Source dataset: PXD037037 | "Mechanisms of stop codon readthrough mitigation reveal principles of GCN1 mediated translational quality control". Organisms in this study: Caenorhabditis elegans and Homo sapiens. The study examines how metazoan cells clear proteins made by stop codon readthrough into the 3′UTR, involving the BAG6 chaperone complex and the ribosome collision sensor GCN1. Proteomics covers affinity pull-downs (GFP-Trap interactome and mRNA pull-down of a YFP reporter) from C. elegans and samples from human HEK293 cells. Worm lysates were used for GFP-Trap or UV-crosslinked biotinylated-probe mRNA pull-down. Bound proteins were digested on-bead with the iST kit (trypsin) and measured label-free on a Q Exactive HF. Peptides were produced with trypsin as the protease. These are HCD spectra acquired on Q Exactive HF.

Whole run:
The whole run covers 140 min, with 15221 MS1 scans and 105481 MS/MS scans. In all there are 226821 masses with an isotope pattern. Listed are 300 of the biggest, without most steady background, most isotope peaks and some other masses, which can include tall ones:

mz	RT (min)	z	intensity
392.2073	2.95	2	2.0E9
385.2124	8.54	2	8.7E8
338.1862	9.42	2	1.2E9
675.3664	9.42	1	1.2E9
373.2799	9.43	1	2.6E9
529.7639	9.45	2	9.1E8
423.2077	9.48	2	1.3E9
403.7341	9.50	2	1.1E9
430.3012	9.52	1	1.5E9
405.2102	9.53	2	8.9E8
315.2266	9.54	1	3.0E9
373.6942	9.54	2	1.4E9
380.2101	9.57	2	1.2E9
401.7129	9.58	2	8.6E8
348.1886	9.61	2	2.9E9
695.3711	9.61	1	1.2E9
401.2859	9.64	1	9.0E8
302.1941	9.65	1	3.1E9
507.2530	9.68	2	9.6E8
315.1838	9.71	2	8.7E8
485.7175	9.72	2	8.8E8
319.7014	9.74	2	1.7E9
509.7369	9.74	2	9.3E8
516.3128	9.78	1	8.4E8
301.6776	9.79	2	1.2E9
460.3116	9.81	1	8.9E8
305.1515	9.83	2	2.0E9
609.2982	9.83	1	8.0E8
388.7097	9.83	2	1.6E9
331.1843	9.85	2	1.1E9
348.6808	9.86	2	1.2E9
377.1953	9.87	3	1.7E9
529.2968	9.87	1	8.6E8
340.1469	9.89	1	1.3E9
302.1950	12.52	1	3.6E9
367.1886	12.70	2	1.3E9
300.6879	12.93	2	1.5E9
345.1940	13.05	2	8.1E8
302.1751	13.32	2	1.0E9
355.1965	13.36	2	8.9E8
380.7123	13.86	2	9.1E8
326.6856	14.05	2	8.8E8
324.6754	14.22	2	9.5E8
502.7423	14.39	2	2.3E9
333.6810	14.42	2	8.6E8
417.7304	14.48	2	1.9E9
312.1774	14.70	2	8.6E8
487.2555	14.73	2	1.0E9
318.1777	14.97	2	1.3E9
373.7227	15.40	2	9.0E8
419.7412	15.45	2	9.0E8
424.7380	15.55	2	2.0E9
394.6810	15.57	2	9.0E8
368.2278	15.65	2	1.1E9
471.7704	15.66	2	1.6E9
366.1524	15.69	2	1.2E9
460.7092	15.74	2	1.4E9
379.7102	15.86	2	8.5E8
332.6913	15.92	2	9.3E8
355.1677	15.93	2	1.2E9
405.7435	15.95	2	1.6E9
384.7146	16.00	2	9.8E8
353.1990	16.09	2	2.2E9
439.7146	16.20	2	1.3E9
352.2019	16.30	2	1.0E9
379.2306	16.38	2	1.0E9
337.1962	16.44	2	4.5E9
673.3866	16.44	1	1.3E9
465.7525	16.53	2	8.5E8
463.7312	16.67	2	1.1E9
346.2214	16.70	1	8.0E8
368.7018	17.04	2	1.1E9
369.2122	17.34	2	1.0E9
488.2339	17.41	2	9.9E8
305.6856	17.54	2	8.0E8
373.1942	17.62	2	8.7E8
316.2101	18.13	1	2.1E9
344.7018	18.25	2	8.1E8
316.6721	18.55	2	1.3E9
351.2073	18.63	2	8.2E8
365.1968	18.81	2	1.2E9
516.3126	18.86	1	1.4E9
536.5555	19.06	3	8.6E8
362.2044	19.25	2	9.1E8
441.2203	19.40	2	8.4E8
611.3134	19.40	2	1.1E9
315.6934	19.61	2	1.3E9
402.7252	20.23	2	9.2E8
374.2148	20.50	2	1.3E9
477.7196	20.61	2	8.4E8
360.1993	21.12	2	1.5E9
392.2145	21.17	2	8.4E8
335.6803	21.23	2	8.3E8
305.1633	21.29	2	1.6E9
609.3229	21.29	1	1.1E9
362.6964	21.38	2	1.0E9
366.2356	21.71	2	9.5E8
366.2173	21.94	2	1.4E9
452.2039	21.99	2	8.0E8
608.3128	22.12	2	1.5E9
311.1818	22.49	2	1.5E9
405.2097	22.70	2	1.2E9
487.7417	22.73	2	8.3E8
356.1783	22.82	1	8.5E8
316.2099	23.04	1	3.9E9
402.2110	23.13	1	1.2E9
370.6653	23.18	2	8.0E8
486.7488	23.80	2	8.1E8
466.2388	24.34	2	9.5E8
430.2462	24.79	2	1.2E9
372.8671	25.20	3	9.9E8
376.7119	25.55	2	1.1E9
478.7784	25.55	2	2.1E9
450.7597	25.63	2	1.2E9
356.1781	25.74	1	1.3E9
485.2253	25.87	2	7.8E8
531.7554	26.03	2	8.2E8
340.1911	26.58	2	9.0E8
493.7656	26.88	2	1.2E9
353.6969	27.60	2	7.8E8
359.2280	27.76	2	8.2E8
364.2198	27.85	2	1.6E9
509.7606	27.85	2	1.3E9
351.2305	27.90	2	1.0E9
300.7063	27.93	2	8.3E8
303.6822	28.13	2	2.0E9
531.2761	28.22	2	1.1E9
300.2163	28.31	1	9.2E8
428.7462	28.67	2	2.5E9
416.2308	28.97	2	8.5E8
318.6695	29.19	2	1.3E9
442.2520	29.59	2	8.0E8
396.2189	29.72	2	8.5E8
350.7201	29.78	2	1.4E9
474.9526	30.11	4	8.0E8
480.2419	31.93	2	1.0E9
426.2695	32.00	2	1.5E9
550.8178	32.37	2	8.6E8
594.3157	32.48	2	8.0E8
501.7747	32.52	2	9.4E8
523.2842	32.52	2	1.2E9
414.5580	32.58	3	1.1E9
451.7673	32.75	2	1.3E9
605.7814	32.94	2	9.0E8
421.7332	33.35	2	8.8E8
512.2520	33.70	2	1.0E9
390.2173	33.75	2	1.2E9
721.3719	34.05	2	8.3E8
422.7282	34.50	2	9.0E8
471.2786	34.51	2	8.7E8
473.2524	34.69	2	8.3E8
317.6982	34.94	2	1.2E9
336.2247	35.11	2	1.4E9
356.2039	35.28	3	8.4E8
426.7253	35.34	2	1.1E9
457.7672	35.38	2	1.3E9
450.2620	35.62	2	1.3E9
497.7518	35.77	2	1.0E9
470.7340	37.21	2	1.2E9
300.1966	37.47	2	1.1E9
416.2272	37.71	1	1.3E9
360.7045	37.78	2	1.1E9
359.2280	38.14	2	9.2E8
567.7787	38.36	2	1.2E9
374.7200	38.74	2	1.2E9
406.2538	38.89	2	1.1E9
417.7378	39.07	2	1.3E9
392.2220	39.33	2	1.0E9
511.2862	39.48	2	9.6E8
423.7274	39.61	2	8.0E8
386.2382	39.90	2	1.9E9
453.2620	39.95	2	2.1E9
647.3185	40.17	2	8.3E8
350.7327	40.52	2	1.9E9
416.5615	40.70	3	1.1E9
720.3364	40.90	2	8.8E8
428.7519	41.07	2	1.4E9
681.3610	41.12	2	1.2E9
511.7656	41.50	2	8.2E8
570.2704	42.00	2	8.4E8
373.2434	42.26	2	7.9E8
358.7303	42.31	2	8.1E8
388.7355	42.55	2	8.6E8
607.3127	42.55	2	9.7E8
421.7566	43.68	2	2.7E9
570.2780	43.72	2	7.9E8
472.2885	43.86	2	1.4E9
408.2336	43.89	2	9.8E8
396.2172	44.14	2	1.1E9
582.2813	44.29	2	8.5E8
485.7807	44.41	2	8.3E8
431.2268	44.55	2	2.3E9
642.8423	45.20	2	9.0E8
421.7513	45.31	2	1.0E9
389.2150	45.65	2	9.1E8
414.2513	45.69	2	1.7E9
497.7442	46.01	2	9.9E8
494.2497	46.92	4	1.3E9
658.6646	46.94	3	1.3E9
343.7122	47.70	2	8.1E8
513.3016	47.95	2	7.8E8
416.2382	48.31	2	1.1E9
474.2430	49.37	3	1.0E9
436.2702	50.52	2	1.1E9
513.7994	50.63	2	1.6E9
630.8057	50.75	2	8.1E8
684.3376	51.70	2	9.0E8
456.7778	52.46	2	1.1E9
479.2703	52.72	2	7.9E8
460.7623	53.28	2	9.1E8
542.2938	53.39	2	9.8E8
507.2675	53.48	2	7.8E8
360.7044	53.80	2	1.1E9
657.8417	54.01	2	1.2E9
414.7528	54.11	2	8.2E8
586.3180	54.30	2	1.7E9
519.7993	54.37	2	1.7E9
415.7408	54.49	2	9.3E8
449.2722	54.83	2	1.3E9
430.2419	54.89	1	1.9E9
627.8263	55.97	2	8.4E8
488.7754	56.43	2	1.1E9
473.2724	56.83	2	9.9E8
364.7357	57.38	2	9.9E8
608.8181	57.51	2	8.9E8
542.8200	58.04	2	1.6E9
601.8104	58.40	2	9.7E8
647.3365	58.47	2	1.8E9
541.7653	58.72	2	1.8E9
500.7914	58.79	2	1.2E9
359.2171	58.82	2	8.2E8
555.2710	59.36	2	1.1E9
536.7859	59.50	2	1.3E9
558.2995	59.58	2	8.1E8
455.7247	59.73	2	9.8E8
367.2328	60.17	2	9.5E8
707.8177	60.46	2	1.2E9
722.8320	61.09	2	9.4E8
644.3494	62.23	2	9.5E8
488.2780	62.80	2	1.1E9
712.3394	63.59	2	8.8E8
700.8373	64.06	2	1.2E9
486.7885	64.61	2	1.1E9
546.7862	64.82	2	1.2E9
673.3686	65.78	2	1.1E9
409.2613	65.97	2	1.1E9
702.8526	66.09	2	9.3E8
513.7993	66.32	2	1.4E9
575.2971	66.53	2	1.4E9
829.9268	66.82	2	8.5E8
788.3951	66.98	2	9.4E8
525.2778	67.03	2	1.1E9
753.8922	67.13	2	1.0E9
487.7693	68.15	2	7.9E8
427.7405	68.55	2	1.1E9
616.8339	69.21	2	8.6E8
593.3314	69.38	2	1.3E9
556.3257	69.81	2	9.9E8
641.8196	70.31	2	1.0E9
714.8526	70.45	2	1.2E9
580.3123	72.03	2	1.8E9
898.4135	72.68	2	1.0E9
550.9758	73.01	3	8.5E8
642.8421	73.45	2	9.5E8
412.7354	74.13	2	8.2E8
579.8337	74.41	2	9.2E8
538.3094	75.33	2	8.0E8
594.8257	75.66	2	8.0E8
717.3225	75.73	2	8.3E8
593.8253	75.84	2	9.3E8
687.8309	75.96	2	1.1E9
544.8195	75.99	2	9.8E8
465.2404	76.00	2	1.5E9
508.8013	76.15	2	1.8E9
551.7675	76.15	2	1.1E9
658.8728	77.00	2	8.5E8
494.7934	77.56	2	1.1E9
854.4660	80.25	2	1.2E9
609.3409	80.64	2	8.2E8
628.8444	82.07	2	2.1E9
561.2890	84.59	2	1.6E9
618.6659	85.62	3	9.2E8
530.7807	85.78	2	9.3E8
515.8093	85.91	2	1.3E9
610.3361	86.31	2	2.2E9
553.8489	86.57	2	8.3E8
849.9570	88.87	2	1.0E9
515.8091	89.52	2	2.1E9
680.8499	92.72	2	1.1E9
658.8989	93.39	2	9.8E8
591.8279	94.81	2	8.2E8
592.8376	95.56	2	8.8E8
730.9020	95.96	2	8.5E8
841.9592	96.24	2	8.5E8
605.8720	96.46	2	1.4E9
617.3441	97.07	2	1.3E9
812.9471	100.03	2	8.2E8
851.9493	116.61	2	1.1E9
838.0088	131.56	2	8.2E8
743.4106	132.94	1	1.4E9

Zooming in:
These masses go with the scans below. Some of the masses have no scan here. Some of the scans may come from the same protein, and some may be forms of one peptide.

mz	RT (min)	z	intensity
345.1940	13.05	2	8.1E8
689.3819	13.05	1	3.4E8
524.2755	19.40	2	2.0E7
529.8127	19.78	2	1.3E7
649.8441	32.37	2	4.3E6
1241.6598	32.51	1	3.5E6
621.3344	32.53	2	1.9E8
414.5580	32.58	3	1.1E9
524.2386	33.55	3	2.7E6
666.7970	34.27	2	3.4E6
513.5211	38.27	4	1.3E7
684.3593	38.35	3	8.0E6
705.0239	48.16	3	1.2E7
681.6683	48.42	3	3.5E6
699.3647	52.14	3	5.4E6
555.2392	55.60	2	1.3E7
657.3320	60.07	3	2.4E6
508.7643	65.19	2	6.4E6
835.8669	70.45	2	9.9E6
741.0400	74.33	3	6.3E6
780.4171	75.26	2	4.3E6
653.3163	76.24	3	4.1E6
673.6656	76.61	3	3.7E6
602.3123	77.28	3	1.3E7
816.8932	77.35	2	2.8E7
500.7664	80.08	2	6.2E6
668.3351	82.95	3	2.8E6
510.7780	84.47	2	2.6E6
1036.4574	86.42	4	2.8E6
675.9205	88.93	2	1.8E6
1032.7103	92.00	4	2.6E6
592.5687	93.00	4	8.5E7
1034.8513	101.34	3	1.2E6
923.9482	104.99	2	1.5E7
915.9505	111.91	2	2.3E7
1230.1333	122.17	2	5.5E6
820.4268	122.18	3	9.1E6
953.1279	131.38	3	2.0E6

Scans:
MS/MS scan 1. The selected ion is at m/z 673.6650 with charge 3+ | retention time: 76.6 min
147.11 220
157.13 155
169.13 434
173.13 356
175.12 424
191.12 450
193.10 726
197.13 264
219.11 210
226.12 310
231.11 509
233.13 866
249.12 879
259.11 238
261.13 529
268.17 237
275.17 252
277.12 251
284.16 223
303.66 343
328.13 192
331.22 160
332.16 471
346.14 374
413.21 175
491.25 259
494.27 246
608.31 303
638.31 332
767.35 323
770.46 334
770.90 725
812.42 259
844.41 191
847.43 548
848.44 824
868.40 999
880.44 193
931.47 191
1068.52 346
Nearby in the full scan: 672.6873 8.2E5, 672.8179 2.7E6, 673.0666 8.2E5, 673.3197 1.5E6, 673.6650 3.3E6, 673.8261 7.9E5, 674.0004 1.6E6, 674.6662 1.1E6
Best hit: M(ox)LAM(ox)PIDLDTLSPEERR, probability 0.90
Identified fragments:
175.12 y1
331.22 y2
494.27 y8 2+
608.31 y10 2+
770.90 y13 2+
844.41 y14 2+
261.13 b2
332.16 b3
812.42 y14-CH4SO 2+
197.13 b2-CH4SO
268.17 b3-CH4SO
233.13 a2
Probably co-isolated: EFSITEFSEGAK [z=2] - y1 147.11, y3 275.17, b2 277.12, y5 491.25, y6 638.31, y7 767.35, y8 868.40, y10 1068.52

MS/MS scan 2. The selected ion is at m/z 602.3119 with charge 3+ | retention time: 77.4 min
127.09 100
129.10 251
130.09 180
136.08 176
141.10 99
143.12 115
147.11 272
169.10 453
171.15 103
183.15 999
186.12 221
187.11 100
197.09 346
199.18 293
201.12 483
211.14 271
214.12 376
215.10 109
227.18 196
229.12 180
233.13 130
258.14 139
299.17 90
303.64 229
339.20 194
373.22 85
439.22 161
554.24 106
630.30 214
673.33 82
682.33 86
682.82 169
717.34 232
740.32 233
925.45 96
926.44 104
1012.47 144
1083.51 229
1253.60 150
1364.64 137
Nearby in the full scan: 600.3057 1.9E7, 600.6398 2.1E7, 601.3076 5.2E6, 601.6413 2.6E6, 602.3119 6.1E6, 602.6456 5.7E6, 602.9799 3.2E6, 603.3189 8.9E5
Best hit: VNPIQGLASK(cam)WDYEK, probability 0.75
Identified fragments:
147.11 y1
439.22 y3
554.24 y4
740.32 y5
1012.47 y7
1083.51 y8
1253.60 y10
214.12 b2
129.10 y1-H2O
130.09 y1-NH3
258.14 y2-H2O
1364.64 y11-NH3
682.33 y11-H2O 2+
682.82 y11-NH3 2+
197.09 b2-NH3
186.12 a2
299.17 int. IQG
339.20 int. PIQ
136.08 Imm-Y

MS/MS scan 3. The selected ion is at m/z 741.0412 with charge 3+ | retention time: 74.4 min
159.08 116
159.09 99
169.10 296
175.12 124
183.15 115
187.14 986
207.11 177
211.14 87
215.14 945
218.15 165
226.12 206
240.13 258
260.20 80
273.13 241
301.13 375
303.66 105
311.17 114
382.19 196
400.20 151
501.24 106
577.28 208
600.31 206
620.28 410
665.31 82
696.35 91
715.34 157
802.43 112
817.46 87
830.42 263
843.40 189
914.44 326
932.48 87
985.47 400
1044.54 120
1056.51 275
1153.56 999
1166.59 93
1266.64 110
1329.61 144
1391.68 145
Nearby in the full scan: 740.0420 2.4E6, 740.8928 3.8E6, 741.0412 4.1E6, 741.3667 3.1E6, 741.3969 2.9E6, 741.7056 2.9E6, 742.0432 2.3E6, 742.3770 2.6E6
Best hit: HYVYGPLPQSFDK(cam)EWVAK, probability 0.35
Identified fragments:
218.15 y2
817.46 y6
932.48 y7
1166.59 y9
1391.68 y11
696.35 y11 2+
301.13 b2
400.20 b3
620.28 b5
830.42 b7
382.19 b3-H2O
273.13 a2
802.43 a7
501.24 int. K(cam)EW
600.31 int. K(cam)EWV
159.09 Imm-W

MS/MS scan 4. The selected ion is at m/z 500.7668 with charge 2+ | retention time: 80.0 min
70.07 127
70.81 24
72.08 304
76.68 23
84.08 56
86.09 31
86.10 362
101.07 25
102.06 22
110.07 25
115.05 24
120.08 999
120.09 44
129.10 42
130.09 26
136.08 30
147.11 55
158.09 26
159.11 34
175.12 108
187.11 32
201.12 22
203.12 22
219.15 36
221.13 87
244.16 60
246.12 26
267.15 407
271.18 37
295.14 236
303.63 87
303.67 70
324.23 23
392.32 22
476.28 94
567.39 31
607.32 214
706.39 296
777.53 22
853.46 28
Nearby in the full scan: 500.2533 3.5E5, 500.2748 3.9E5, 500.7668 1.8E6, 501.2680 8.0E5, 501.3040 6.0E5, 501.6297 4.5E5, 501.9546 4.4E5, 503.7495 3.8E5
Best hit: FFVMTSLR, probability 0.99
Identified fragments:
175.12 y1
476.28 y4
607.32 y5
706.39 y6
853.46 y7
295.14 b2
158.09 y1-NH3
271.18 y2-NH3
267.15 a2
201.12 int. SL
72.08 Imm-V
86.10 Imm-L/I
120.08 Imm-F

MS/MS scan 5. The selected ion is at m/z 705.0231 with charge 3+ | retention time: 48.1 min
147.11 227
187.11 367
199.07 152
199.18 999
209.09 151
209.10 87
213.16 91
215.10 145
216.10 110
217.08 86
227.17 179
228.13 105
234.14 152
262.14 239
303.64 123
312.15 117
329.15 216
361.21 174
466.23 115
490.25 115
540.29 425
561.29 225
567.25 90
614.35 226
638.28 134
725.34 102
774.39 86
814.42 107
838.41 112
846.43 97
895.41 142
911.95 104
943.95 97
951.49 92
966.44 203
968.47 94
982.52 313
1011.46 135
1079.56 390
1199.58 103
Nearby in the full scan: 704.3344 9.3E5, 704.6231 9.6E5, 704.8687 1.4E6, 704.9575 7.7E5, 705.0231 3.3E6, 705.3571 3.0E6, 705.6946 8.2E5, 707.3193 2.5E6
Best hit: IIGAK(cm)DHASIQM(ox)NVAEVDK, probability 0.35
Identified fragments:
147.11 y1
262.14 y2
361.21 y3
490.25 y4
561.29 y5
774.39 y7
943.95 y17 2+
227.17 b2
951.49 b9
911.95 y17-CH4SO 2+
199.18 a2

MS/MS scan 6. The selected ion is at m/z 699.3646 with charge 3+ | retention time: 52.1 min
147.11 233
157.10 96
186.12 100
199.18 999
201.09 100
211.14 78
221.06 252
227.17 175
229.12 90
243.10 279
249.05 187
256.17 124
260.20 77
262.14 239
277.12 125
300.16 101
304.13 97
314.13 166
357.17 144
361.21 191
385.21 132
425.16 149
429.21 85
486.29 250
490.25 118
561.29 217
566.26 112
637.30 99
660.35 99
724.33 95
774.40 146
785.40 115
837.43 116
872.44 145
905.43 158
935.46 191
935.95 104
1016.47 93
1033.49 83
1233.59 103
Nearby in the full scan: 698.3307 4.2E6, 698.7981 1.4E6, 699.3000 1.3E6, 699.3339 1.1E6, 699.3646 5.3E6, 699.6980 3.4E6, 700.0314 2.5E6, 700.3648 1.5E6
Best hit: IIGAK(cam)DHASIQMNVAEVDK, probability 0.55; else IIGAKDH(cam)ASIQMNVAEVDK, probability 0.10
Identified fragments under the best match:
147.11 y1
262.14 y2
361.21 y3
490.25 y4
561.29 y5
660.35 y6
774.40 y7
905.43 y8
1033.49 y9
935.46 y17 2+
227.17 b2
1016.47 y9-NH3
199.18 a2
201.09 int. AE
229.12 int. EV
300.16 int. VAE
429.21 int. GAK(cam)D

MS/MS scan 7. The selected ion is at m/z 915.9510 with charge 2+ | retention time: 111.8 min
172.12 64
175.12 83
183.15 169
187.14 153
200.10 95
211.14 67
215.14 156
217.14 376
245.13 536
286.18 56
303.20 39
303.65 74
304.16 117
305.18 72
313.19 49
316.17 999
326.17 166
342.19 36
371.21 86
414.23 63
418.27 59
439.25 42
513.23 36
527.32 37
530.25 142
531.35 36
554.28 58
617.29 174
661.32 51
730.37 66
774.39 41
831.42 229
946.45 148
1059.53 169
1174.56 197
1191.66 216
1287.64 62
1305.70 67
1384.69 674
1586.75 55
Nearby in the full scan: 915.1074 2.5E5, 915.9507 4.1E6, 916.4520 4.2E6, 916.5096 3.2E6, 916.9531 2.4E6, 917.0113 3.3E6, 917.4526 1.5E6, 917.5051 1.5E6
Best hit: MLAMPIDLDTLSPEER, probability 0.99
Identified fragments:
175.12 y1
304.16 y2
530.25 y4
617.29 y5
730.37 y6
831.42 y7
946.45 y8
1059.53 y9
1174.56 y10
1287.64 y11
1384.69 y12
245.13 b2
316.17 b3
513.23 y4-NH3
217.14 a2
183.15 int. PI-CO
211.14 int. PI
326.17 int. PID
342.19 int. MPI
439.25 int. PIDL
554.28 int. PIDLD
Probably co-isolated: TLAQLNPESSLFIIASK [z=2] - b2 215.14, b3 286.18, y3 305.18, b4 414.23, y4 418.27, b5 527.32, y5 531.35, y11 1191.66, y12 1305.70

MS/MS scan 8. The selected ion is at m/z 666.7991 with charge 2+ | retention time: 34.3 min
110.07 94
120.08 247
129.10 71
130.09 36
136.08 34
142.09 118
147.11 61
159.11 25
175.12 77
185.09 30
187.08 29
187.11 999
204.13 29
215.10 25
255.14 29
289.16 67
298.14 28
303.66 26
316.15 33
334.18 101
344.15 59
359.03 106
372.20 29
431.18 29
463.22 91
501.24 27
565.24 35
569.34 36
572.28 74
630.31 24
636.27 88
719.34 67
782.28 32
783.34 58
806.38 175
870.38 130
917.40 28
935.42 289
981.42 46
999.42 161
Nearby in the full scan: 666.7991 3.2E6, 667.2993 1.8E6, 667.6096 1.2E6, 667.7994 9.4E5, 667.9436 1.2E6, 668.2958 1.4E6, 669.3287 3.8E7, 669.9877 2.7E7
Best hit: FK(cm)ESFAEM(ox)NR, probability 0.75
Identified fragments:
175.12 y1
289.16 y2
565.24 y4
636.27 y5
783.34 y6
870.38 y7
999.42 y8
334.18 b2
463.22 b3
372.20 y3-CH4SO
572.28 y5-CH4SO
719.34 y6-CH4SO
806.38 y7-CH4SO
935.42 y8-CH4SO
981.42 y8-H2O
120.08 Imm-F

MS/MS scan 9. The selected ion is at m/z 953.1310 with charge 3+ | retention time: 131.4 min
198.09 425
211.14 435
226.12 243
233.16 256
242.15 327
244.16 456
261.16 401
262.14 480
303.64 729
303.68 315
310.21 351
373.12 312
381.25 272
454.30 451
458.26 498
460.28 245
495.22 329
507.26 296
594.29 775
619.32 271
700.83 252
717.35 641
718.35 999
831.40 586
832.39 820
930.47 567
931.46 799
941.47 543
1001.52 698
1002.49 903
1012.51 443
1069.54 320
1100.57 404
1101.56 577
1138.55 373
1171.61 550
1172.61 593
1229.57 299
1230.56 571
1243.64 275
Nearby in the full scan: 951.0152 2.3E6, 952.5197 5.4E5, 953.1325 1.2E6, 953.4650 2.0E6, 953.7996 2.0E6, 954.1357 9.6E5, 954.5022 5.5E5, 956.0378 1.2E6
Best hit: SPFYVSFLAGC(cam)VAGSAAAVAVN(deam)PC(cam)DVVK, probability 0.85
Identified fragments:
460.28 y4
717.35 y6
832.39 y7
931.46 y8
1002.49 y9
1101.56 y10
1172.61 y11
1243.64 y12
495.22 b4
594.29 b5
941.47 b8
1012.51 b9
1069.54 b10
1229.57 b11
242.15 int. LAG
373.12 int. N(deam)PC(cam)
507.26 int. PFYV

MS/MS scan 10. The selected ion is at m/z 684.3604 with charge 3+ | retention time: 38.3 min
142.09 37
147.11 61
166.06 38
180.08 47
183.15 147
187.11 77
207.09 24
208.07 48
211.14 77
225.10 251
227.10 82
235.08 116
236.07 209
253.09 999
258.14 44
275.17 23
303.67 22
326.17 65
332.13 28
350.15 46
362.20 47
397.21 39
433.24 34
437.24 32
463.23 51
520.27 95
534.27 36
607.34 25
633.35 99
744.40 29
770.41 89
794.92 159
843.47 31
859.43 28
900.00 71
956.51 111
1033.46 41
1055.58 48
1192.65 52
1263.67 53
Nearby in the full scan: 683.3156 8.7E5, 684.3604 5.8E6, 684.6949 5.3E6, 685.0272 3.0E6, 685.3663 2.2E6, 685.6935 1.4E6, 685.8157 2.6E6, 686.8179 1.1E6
Best hit: DHPLPEVAHVK(cm)HLSASQK, probability 0.75
Identified fragments:
147.11 y1
275.17 y2
362.20 y3
433.24 y4
520.27 y5
633.35 y6
770.41 y7
956.51 y8
1055.58 y9
1192.65 y10
1263.67 y11
794.92 y14 2+
900.00 y16 2+
253.09 b2
350.15 b3
463.23 b4
859.43 b8
258.14 y2-NH3
235.08 b2-H2O
332.13 b3-H2O
225.10 a2
183.15 int. PL-CO
211.14 int. PL
227.10 int. PE
326.17 int. PEV
397.21 int. PEVA
437.24 int. PLPE
534.27 int. PEVAH
607.34 int. PLPEVA

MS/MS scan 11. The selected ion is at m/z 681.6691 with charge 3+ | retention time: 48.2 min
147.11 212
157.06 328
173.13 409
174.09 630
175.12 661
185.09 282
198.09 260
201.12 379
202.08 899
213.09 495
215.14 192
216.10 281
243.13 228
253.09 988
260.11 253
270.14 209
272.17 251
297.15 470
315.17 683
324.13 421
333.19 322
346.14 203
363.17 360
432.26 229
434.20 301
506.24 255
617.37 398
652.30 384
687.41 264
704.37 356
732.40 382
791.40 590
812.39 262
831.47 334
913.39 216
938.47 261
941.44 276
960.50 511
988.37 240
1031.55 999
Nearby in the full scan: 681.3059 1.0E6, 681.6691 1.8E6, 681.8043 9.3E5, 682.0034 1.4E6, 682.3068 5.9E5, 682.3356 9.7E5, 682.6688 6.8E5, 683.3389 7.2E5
Best hit: DHASIQM(ox)NVAEVDK(cam)VTGR, probability 0.75
Identified fragments:
175.12 y1
333.19 y3
432.26 y4
617.37 y5
732.40 y6
831.47 y7
960.50 y8
1031.55 y9
253.09 b2
324.13 b3
652.30 b6
913.39 b8
506.24 b5-H2O

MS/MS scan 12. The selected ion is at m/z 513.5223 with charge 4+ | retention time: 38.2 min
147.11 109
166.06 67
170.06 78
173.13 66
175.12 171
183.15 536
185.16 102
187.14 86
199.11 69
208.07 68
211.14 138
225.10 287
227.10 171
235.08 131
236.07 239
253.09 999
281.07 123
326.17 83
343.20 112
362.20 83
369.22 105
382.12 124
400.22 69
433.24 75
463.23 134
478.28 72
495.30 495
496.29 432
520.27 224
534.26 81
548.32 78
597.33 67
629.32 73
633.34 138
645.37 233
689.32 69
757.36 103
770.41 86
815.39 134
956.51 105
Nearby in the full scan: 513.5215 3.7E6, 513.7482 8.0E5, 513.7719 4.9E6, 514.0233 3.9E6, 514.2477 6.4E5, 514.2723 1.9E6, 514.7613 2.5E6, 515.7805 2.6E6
Best hit: DHPLPEVAHVK(cm)HLSASQK, probability 0.75
Identified fragments:
147.11 y1
362.20 y3
433.24 y4
520.27 y5
770.41 y7
956.51 y8
253.09 b2
463.23 b4
689.32 b6
235.08 b2-H2O
225.10 a2
326.17 int. PEV
534.26 int. PEVAH

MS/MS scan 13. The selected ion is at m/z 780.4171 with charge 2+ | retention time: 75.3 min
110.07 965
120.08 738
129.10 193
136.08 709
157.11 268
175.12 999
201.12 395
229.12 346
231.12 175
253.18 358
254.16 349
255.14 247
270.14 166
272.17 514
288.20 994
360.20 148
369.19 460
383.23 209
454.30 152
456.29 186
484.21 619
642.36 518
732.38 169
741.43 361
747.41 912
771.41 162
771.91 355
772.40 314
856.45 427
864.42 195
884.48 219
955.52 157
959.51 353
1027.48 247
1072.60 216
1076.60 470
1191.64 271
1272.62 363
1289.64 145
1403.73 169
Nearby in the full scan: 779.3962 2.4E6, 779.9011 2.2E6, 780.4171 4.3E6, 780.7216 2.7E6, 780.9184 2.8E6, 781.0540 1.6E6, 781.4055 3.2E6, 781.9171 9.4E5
Best hit: RPDDTAFQIVELR, probability 0.90
Identified fragments:
175.12 y1
288.20 y2
1076.60 y9
1191.64 y10
1403.73 y12
254.16 b2
369.19 b3
484.21 b4
1272.62 b11
157.11 y1-H2O
1289.64 y11-NH3
1027.48 b9-NH3
771.41 parent-H2O 2+
771.91 parent-NH3 2+
201.12 int. VE-CO
229.12 int. VE
120.08 Imm-F
Probably co-isolated: KHPDADSLYVEEVDVGEIAPR [z=3] - y2 272.17, y4 456.29, y6 642.36, y7 741.43, y8 856.45, b8 864.42, y9 955.52

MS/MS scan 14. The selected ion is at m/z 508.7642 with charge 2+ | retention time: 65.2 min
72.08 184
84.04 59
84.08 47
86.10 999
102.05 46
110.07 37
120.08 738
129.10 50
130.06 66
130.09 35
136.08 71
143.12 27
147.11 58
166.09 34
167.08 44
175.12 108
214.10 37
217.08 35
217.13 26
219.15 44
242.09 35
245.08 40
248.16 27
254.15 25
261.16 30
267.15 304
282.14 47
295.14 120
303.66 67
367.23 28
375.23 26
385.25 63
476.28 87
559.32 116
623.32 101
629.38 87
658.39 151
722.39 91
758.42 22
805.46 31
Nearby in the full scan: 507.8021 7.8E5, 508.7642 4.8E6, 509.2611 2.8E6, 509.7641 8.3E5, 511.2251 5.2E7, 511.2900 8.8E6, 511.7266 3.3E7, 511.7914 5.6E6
Against scan 4, the neutral mass is about 15.99 Da heavier. Shared peaks include that scan's b2, y1 and y4. Shifted by that mass: scan 4's y5 to 623.32, y6 to 722.39.
Best hit: FFVM(ox)TSLR, probability 0.99
Identified fragments:
175.12 y1
375.23 y3
476.28 y4
623.32 y5
722.39 y6
295.14 b2
559.32 y5-CH4SO
658.39 y6-CH4SO
805.46 y7-CH4SO
267.15 a2
72.08 Imm-V
86.10 Imm-L/I
120.08 Imm-F

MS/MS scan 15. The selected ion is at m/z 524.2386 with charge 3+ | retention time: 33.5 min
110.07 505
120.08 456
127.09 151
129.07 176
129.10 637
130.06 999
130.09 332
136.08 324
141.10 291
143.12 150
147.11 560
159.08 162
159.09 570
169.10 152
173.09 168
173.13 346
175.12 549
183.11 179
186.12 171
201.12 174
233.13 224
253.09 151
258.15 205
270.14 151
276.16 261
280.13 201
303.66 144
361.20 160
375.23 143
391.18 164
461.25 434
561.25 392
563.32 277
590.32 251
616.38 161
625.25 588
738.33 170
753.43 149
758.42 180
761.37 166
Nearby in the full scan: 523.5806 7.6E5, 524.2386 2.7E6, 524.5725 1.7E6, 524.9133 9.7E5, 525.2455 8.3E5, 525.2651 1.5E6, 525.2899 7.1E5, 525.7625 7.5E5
Best hit: EK(cam)ASWSSLSM(ox)DEK, probability 0.35
Identified fragments:
147.11 y1
276.16 y2
391.18 y3
625.25 y5
738.33 y6
129.10 y1-H2O
130.09 y1-NH3
258.15 y2-H2O
561.25 y5-CH4SO
761.37 y7-CH4SO
159.09 Imm-W

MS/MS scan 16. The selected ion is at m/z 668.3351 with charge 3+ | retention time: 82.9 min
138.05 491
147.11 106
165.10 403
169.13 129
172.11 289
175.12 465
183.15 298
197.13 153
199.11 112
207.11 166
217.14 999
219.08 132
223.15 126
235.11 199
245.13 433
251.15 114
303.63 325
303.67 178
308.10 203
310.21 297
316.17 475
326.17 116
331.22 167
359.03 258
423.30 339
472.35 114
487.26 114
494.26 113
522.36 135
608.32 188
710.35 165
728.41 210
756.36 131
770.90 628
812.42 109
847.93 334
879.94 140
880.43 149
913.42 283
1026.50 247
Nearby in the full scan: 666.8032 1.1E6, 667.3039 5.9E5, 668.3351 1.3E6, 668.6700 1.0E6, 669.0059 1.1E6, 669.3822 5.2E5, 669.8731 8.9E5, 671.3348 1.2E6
Relative to scan 1, the neutral mass is about 15.99 Da lighter. Shared peaks include scan 1's y1, y2, y8 2+, y10 2+ and y13 2+. Shifted by that mass: scan 1's b2 to 245.13, b3 to 316.17.
Best hit: MLAM(ox)PIDLDTLSPEERR, probability 0.90
Identified fragments:
175.12 y1
331.22 y2
494.26 y8 2+
608.32 y10 2+
770.90 y13 2+
879.94 y15 2+
245.13 b2
316.17 b3
756.36 y6-NH3
217.14 a2
326.17 int. PID

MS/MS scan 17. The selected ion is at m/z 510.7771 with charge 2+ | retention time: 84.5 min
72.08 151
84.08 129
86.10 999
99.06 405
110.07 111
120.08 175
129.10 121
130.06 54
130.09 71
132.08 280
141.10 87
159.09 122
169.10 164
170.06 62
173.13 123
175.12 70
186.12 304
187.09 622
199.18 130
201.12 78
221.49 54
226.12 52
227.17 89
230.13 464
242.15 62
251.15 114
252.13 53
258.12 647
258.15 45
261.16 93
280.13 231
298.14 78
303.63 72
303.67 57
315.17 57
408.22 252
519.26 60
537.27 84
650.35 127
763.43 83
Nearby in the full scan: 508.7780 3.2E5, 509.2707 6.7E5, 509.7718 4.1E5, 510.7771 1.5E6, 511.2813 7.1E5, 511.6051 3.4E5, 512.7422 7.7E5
Best hit: AWLLEK(cam)GF, probability 0.50
Identified fragments:
408.22 y3
537.27 y4
650.35 y5
763.43 y6
258.12 b2
519.26 y4-H2O
230.13 a2
199.18 int. LL-CO
227.17 int. LL
315.17 int. EK(cam)
86.10 Imm-L/I
120.08 Imm-F
159.09 Imm-W

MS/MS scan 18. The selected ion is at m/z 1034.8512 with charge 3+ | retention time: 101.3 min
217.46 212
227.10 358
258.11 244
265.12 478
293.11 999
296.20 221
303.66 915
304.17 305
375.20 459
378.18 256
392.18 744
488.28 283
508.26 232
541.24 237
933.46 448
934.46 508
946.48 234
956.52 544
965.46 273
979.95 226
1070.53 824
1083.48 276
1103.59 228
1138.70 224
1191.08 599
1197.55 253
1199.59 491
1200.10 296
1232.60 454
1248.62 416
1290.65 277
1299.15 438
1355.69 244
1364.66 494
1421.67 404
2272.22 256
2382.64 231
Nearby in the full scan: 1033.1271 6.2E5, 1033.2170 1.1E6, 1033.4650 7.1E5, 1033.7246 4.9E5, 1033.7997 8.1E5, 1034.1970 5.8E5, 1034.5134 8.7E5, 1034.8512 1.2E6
Best hit: YEVLTVQEPPRIEDAEEFPNLAVASER at M+1, probability 0.90
Identified fragments:
304.17 y2
956.52 y9
1103.59 y10
1070.53 y19 2+
1248.62 y22 2+
1299.15 y23 2+
1355.69 y24 2+
293.11 b2
392.18 b3
1290.65 y23-NH3 2+
265.12 a2

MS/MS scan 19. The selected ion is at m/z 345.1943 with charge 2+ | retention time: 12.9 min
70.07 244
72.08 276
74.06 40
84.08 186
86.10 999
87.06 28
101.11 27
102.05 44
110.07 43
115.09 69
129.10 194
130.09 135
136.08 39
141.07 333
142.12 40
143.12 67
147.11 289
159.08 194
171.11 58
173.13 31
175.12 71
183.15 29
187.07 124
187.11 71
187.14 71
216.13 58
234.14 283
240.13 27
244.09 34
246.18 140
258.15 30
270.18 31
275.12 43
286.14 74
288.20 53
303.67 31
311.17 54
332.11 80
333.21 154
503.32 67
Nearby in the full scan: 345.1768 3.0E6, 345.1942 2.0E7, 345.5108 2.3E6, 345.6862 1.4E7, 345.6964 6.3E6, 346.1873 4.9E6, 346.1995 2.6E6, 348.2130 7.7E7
Best hit: ADGIVSK, probability 0.95
Identified fragments:
147.11 y1
234.14 y2
333.21 y3
503.32 y5
187.07 b2
244.09 b3
129.10 y1-H2O
130.09 y1-NH3
216.13 y2-H2O
159.08 a2
143.12 int. GI-CO
171.11 int. GI
187.11 int. VS
270.18 int. GIV
286.14 int. DGI
72.08 Imm-V
84.08 Imm-K-NH3
86.10 Imm-L/I
101.11 Imm-K

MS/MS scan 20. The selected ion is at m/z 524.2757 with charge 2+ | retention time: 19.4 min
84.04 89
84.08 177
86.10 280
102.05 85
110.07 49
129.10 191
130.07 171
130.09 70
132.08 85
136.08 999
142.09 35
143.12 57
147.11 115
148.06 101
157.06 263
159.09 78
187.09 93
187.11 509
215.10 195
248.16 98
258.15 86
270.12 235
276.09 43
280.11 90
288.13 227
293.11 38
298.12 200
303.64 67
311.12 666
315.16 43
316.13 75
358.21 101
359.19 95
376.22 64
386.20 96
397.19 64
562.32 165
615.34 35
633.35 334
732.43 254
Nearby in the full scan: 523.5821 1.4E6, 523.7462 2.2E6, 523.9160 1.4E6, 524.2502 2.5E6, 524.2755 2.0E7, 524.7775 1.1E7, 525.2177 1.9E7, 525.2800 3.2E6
Best hit: EWVAK(cm)QTK, probability 0.75
Identified fragments:
147.11 y1
248.16 y2
376.22 y3
562.32 y4
633.35 y5
732.43 y6
316.13 b2
129.10 y1-H2O
130.09 y1-NH3
358.21 y3-H2O
359.19 y3-NH3
615.34 y5-H2O
298.12 b2-H2O
397.19 b3-H2O
102.05 a1
288.13 a2
386.20 int. AK(cm)Q
84.04 Imm-E-H2O
84.08 Imm-K-NH3
159.09 Imm-W

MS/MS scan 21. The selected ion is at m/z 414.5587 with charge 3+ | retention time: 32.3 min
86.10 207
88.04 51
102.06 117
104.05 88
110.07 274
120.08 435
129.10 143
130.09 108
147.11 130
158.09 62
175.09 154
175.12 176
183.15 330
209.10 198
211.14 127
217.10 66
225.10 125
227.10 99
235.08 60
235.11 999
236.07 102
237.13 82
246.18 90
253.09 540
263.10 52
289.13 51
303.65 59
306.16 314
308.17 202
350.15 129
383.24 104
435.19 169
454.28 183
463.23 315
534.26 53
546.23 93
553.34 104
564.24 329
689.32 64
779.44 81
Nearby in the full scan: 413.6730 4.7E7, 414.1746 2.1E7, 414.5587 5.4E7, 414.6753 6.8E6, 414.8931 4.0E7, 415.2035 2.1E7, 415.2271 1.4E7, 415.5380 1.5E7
Best hit: DHPLPEVAHVK, probability 0.99
Identified fragments:
147.11 y1
246.18 y2
383.24 y3
454.28 y4
553.34 y5
779.44 y7
253.09 b2
350.15 b3
463.23 b4
689.32 b6
129.10 y1-H2O
130.09 y1-NH3
235.08 b2-H2O
88.04 a1
225.10 a2
308.17 int. VAH
86.10 Imm-L/I
102.06 Imm-E
110.07 Imm-H

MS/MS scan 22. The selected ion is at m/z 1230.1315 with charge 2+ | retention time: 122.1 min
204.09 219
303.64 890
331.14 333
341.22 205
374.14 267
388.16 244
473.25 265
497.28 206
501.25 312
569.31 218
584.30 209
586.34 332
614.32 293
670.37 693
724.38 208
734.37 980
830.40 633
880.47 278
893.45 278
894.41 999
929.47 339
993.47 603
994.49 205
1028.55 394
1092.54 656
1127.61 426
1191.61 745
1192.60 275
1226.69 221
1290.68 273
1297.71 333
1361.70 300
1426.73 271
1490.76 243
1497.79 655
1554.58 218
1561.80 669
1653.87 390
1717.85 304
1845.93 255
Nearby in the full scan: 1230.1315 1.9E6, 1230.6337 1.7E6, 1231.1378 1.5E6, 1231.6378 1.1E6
Best hit: GLLC(cam)GLGAGVAEAVVVVC(cam)PM(ox)ETIK, probability 0.90
Identified fragments:
734.37 y6
894.41 y7
993.47 y8
1092.54 y9
1191.61 y10
1290.68 y11
1361.70 y12
1490.76 y13
1561.80 y14
1845.93 y18
501.25 b5
614.32 b6
473.25 y4-NH3
670.37 y6-CH4SO
830.40 y7-CH4SO
929.47 y8-CH4SO
1028.55 y9-CH4SO
1127.61 y10-CH4SO
1226.69 y11-CH4SO
1297.71 y12-CH4SO
1497.79 y14-CH4SO
724.38 b8-H2O
880.47 b10-H2O
586.34 a6
331.14 int. LC(cam)G
374.14 int. PM(ox)E
388.16 int. C(cam)GLG

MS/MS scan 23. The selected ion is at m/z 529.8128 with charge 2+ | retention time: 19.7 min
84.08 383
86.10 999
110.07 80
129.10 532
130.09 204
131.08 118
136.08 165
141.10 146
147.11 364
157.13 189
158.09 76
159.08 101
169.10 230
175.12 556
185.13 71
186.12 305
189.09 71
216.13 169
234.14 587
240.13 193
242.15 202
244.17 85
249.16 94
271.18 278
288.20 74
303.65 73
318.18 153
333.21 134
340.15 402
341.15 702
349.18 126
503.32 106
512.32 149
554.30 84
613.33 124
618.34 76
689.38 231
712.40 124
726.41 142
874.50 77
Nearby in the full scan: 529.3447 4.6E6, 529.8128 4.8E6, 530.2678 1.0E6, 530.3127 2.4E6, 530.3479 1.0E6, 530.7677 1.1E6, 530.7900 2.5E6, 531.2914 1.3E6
Against scan 19, this peptide measures about 369.24 Da heavier. Shared peaks include that scan's y1, y2, y3 and y5. Shifted by that mass: scan 19's b3 to 613.33 (b6 here).
Best hit: LAK(cam)ADGIVSK, probability 0.75
Identified fragments:
147.11 y1
234.14 y2
333.21 y3
503.32 y5
618.34 y6
689.38 y7
874.50 y8
185.13 b2
613.33 b6
726.41 b7
129.10 y1-H2O
130.09 y1-NH3
216.13 y2-H2O
157.13 a2
84.08 Imm-K-NH3
86.10 Imm-L/I

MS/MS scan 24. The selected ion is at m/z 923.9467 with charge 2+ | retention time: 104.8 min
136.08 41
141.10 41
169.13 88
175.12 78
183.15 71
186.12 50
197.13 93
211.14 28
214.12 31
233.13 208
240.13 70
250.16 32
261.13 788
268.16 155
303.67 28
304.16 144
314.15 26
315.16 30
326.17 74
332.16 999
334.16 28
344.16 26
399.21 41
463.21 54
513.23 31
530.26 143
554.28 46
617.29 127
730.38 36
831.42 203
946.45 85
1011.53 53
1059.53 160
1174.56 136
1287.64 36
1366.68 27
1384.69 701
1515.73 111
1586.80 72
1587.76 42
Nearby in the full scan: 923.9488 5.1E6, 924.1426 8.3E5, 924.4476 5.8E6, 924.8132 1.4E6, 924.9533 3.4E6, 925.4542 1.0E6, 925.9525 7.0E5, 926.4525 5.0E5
Relative to scan 7, this peptide measures about 15.99 Da heavier. Shared peaks include scan 7's y5, y6, y7, y8, y9, y10, y11 and y12. Moved by the same mass: scan 7's b2 to 261.13, b3 to 332.16.
Best hit: M(ox)LAMPIDLDTLSPEER, probability 0.99
Identified fragments:
175.12 y1
304.16 y2
530.26 y4
617.29 y5
730.38 y6
831.42 y7
946.45 y8
1059.53 y9
1174.56 y10
1287.64 y11
1384.69 y12
1515.73 y13
261.13 b2
332.16 b3
463.21 b4
513.23 y4-NH3
1366.68 y12-H2O
197.13 b2-CH4SO
268.16 b3-CH4SO
314.15 b3-H2O
399.21 b4-CH4SO
233.13 a2
183.15 int. PI-CO
211.14 int. PI
326.17 int. PID
554.28 int. PIDLD

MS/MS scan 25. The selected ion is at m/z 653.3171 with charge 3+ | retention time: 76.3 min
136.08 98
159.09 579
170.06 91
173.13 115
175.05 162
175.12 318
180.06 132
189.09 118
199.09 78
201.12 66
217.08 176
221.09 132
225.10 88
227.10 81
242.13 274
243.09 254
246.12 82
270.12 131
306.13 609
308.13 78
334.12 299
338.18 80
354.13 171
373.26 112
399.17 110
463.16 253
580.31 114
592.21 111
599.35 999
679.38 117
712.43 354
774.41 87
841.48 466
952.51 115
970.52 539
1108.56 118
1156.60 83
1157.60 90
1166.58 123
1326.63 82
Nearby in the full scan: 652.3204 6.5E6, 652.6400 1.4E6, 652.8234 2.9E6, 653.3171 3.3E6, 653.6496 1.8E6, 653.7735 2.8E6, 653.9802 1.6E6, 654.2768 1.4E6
Best hit: ASWSSLSMDEK(cam)VELYR, probability 0.35
Identified fragments:
175.12 y1
338.18 y2
580.31 y4
679.38 y5
1108.56 y8
1326.63 y10
136.08 Imm-Y
159.09 Imm-W

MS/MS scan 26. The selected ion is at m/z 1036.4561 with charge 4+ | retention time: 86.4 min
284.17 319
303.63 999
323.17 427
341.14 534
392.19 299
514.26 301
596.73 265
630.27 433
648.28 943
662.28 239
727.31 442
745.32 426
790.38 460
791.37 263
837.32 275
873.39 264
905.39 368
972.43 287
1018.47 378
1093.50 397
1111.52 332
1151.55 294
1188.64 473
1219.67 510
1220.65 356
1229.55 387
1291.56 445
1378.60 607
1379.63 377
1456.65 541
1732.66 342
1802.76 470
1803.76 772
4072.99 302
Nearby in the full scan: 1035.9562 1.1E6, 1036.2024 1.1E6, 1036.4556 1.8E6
Best hit: LHM(ox)YSPPQC(cam)VPENTGYTYALSSSYSSDALDFETEHK at M+2, probability 0.80; else LHM(ox)YSPPQC(cam)VPEN(deam)TGYTYALSSSYSSDALDFETEHK at M+1, probability 0.05
Identified fragments under the best match:
284.17 y2
514.26 y4
790.38 y6
905.39 y7
1018.47 y8
1291.56 y11
1378.60 y12
1802.76 y16
1456.65 y26 2+
648.28 b5
745.32 b6
1229.55 b10
630.27 b5-H2O
727.31 b6-H2O
323.17 int. PPQ
341.14 int. PEN
662.28 int. PENTGY
1803.76 y16 M+1

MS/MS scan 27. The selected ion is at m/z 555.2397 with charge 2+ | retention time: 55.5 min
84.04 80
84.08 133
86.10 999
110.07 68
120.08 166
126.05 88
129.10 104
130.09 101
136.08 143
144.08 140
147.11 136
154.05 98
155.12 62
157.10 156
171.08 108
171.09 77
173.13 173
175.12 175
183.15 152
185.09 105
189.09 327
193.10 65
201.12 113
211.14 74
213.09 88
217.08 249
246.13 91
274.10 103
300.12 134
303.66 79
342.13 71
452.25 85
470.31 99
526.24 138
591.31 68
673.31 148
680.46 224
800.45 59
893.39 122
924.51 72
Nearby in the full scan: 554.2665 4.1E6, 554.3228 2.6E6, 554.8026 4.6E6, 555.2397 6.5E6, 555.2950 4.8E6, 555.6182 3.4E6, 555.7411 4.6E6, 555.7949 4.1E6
Best hit: SEGYFGMYR, probability 0.99
Identified fragments:
175.12 y1
526.24 y4
673.31 y5
893.39 y7
217.08 b2
274.10 b3
189.09 a2
84.04 Imm-E-H2O
120.08 Imm-F
136.08 Imm-Y

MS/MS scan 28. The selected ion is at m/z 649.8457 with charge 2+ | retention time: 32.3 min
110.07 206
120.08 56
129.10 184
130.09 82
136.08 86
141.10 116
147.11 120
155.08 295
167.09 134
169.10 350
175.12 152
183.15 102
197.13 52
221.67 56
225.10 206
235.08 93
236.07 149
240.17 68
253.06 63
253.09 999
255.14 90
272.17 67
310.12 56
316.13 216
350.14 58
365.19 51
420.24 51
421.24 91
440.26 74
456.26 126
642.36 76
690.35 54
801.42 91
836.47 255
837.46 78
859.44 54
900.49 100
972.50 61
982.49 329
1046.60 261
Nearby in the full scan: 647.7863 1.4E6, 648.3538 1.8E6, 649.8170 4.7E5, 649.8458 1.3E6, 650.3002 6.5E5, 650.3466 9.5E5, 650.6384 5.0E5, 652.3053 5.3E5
Relative to scan 21, the neutral mass is about 57.02 Da heavier. Shared peaks include scan 21's b2, b3 and y1. Shifted by that mass: that scan's y3 to 440.26, y7 to 836.47.
Best hit: DHPLPEVAH(cam)VK, probability 0.75
Identified fragments:
147.11 y1
440.26 y3
836.47 y7
1046.60 y9
253.09 b2
350.14 b3
859.44 b8
129.10 y1-H2O
130.09 y1-NH3
235.08 b2-H2O
225.10 a2
365.19 int. VAH(cam)
690.35 int. PEVAH(cam)V
110.07 Imm-H

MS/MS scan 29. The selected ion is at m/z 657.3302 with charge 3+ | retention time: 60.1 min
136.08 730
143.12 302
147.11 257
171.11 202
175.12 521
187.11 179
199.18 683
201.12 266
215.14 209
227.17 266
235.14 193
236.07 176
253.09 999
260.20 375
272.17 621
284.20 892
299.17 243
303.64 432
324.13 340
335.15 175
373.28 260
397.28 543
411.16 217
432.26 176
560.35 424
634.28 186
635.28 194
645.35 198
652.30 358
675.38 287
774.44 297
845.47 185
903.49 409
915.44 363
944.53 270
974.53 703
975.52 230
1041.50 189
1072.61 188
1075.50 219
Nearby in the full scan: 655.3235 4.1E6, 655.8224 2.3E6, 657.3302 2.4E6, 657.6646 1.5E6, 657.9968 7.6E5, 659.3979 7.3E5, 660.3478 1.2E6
Best hit: DHASIQMNVAEVDKVTGR, probability 0.99
Identified fragments:
175.12 y1
432.26 y4
560.35 y5
675.38 y6
774.44 y7
903.49 y8
974.53 y9
253.09 b2
324.13 b3
411.16 b4
652.30 b6
634.28 b6-H2O
635.28 b6-NH3
143.12 int. VA-CO
171.11 int. VA
201.12 int. SI

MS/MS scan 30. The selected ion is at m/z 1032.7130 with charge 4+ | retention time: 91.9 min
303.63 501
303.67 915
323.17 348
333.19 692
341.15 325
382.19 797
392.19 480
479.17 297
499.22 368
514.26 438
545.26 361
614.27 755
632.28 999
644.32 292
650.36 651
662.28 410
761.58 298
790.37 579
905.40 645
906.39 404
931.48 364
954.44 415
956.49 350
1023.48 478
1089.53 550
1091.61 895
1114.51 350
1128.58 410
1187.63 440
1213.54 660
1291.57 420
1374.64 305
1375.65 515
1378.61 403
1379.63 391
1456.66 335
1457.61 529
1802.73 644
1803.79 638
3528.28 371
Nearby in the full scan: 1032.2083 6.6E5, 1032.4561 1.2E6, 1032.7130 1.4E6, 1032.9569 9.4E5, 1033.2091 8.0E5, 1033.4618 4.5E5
Best hit: LHMYSPPQC(cam)VPENTGYTYALSSSYSSDALDFETEHK at M+3, probability 0.90
Identified fragments:
514.26 y4
790.37 y6
905.40 y7
1089.53 y9
1291.57 y11
1378.61 y12
1456.66 y26 2+
382.19 b3
545.26 b4
632.28 b5
954.44 b8
1213.54 b10
614.27 b5-H2O
323.17 int. PPQ
341.15 int. PEN
499.22 int. YTYA
662.28 int. PENTGY

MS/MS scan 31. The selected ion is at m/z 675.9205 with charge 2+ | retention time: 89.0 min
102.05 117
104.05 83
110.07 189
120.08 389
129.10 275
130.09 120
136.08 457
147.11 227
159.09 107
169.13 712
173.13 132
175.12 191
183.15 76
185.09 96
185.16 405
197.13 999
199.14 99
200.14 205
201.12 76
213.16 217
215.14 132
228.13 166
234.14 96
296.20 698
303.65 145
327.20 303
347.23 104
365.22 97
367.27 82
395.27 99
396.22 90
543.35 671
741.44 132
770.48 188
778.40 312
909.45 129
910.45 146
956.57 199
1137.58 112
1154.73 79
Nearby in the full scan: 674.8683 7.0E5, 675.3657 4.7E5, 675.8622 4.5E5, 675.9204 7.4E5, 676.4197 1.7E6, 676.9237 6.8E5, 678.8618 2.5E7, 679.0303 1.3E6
Best hit: PVVVSVGAVPVLSK, probability 0.99
Identified fragments:
147.11 y1
234.14 y2
347.23 y3
543.35 y5
770.48 y8
956.57 y10
197.13 b2
296.20 b3
395.27 b4
129.10 y1-H2O
130.09 y1-NH3
169.13 a2
367.27 a4
173.13 int. LS-CO
185.16 int. VL-CO
199.14 int. VV
201.12 int. LS
213.16 int. VL
228.13 int. VGA
327.20 int. VGAV

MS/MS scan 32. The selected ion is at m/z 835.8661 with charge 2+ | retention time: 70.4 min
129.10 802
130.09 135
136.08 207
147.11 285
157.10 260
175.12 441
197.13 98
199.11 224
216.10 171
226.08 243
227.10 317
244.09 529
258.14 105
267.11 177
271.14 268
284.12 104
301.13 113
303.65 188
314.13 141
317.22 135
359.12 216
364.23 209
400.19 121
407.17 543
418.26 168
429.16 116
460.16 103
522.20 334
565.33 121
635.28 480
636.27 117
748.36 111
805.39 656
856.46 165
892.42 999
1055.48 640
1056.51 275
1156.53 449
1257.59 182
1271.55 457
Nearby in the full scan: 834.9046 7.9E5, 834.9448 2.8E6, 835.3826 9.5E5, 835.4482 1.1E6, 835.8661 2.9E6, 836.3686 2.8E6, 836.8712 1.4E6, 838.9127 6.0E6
Best hit: not identified

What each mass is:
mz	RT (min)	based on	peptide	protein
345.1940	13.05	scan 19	ADGIVSK	RPS21
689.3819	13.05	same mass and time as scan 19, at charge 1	ADGIVSK	RPS21
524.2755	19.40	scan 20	EWVAK(cm)QTK (uncertain)	COX4I1, if the peptide is right
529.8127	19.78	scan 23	LAK(cam)ADGIVSK (uncertain)	RPS21, if the peptide is right
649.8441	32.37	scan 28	DHPLPEVAH(cam)VK (uncertain)	COX4I1, if the peptide is right
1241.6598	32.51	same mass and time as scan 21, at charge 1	DHPLPEVAHVK	COX4I1
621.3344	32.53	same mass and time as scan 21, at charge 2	DHPLPEVAHVK	COX4I1
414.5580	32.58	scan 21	DHPLPEVAHVK	COX4I1
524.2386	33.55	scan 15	EK(cam)ASWSSLSM(ox)DEK (only a guess)	COX4I1, if the peptide is right
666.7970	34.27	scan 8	FK(cm)ESFAEM(ox)NR (uncertain)	COX4I1, if the peptide is right
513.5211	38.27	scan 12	DHPLPEVAHVK(cm)HLSASQK (uncertain)	COX4I1, if the peptide is right
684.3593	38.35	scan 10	DHPLPEVAHVK(cm)HLSASQK (uncertain)	COX4I1, if the peptide is right
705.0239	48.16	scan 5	IIGAK(cm)DHASIQM(ox)NVAEVDK (only a guess)	RPS21, if the peptide is right
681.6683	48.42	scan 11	DHASIQM(ox)NVAEVDK(cam)VTGR (uncertain)	RPS21, if the peptide is right
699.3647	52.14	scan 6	IIGAK(cam)DHASIQMNVAEVDK (uncertain)	RPS21, if the peptide is right
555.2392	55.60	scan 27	SEGYFGMYR	SLC25A22
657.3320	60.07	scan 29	DHASIQMNVAEVDKVTGR	RPS21
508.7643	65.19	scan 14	FFVM(ox)TSLR	SLC25A1
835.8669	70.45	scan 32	unassigned	-
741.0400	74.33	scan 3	HYVYGPLPQSFDK(cam)EWVAK (only a guess)	COX4I1, if the peptide is right
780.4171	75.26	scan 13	RPDDTAFQIVELR	SUN1
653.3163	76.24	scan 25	ASWSSLSMDEK(cam)VELYR (only a guess)	COX4I1, if the peptide is right
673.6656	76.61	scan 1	M(ox)LAM(ox)PIDLDTLSPEERR	MRPL55
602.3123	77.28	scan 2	VNPIQGLASK(cam)WDYEK (uncertain)	COX4I1, if the peptide is right
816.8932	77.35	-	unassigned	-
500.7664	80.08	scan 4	FFVMTSLR	SLC25A1
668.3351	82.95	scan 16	MLAM(ox)PIDLDTLSPEERR	MRPL55
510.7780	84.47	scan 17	AWLLEK(cam)GF (only a guess)	MRPL49, if the peptide is right
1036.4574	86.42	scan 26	LHM(ox)YSPPQC(cam)VPENTGYTYALSSSYSSDALDFETEHK at M+2 (uncertain)	SUN1
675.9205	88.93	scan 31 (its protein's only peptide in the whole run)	PVVVSVGAVPVLSK	SECISBP2 (rests on one peptide)
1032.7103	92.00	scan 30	LHMYSPPQC(cam)VPENTGYTYALSSSYSSDALDFETEHK at M+3	SUN1
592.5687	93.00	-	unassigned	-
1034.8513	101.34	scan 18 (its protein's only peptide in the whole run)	YEVLTVQEPPRIEDAEEFPNLAVASER at M+1	SECISBP2 (rests on one peptide)
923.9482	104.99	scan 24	M(ox)LAMPIDLDTLSPEER	MRPL55
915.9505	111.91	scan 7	MLAMPIDLDTLSPEER	MRPL55
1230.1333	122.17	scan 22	GLLC(cam)GLGAGVAEAVVVVC(cam)PM(ox)ETIK	SLC25A1
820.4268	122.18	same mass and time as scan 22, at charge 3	GLLC(cam)GLGAGVAEAVVVVC(cam)PM(ox)ETIK	SLC25A1
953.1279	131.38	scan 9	SPFYVSFLAGC(cam)VAGSAAAVAVN(deam)PC(cam)DVVK	SLC25A22

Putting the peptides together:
- Scans 1, 7, 16 and 24: 2 peptides of Large ribosomal subunit protein mL55 (MRPL55, Q7Z7F7, Homo sapiens). These scans cover residues 74-90 of its 128 residues.
- Scans 4, 14 and 22: 2 peptides of Tricarboxylate transport protein, mitochondrial (SLC25A1, P53007, Homo sapiens). These scans cover residues 124-147 and 199-206 of its 311 residues.
- Scans 9 and 27: 2 peptides of Mitochondrial glutamate carrier 1 (SLC25A22, Q9H936, Homo sapiens). These scans cover residues 59-67 and 223-250 of its 323 residues.
- Scans 13, 26 and 30: 2 peptides of SUN domain-containing protein 1 (SUN1, O94901, Homo sapiens). These scans cover residues 6-41 and 749-761 of its 785 residues.
- Scans 18 and 31: 2 peptides of Selenocysteine insertion sequence-binding protein 2 (SECISBP2, Q96T21, Homo sapiens). These scans cover residues 392-418 and 474-487 of its 854 residues.
- Scans 19 and 29: 2 peptides of Small ribosomal subunit protein eS21 (RPS21, P63220, Homo sapiens). These scans cover residues 28-45 and 75-81 of its 83 residues. Scans 5, 6, 11 and 23 may belong here too.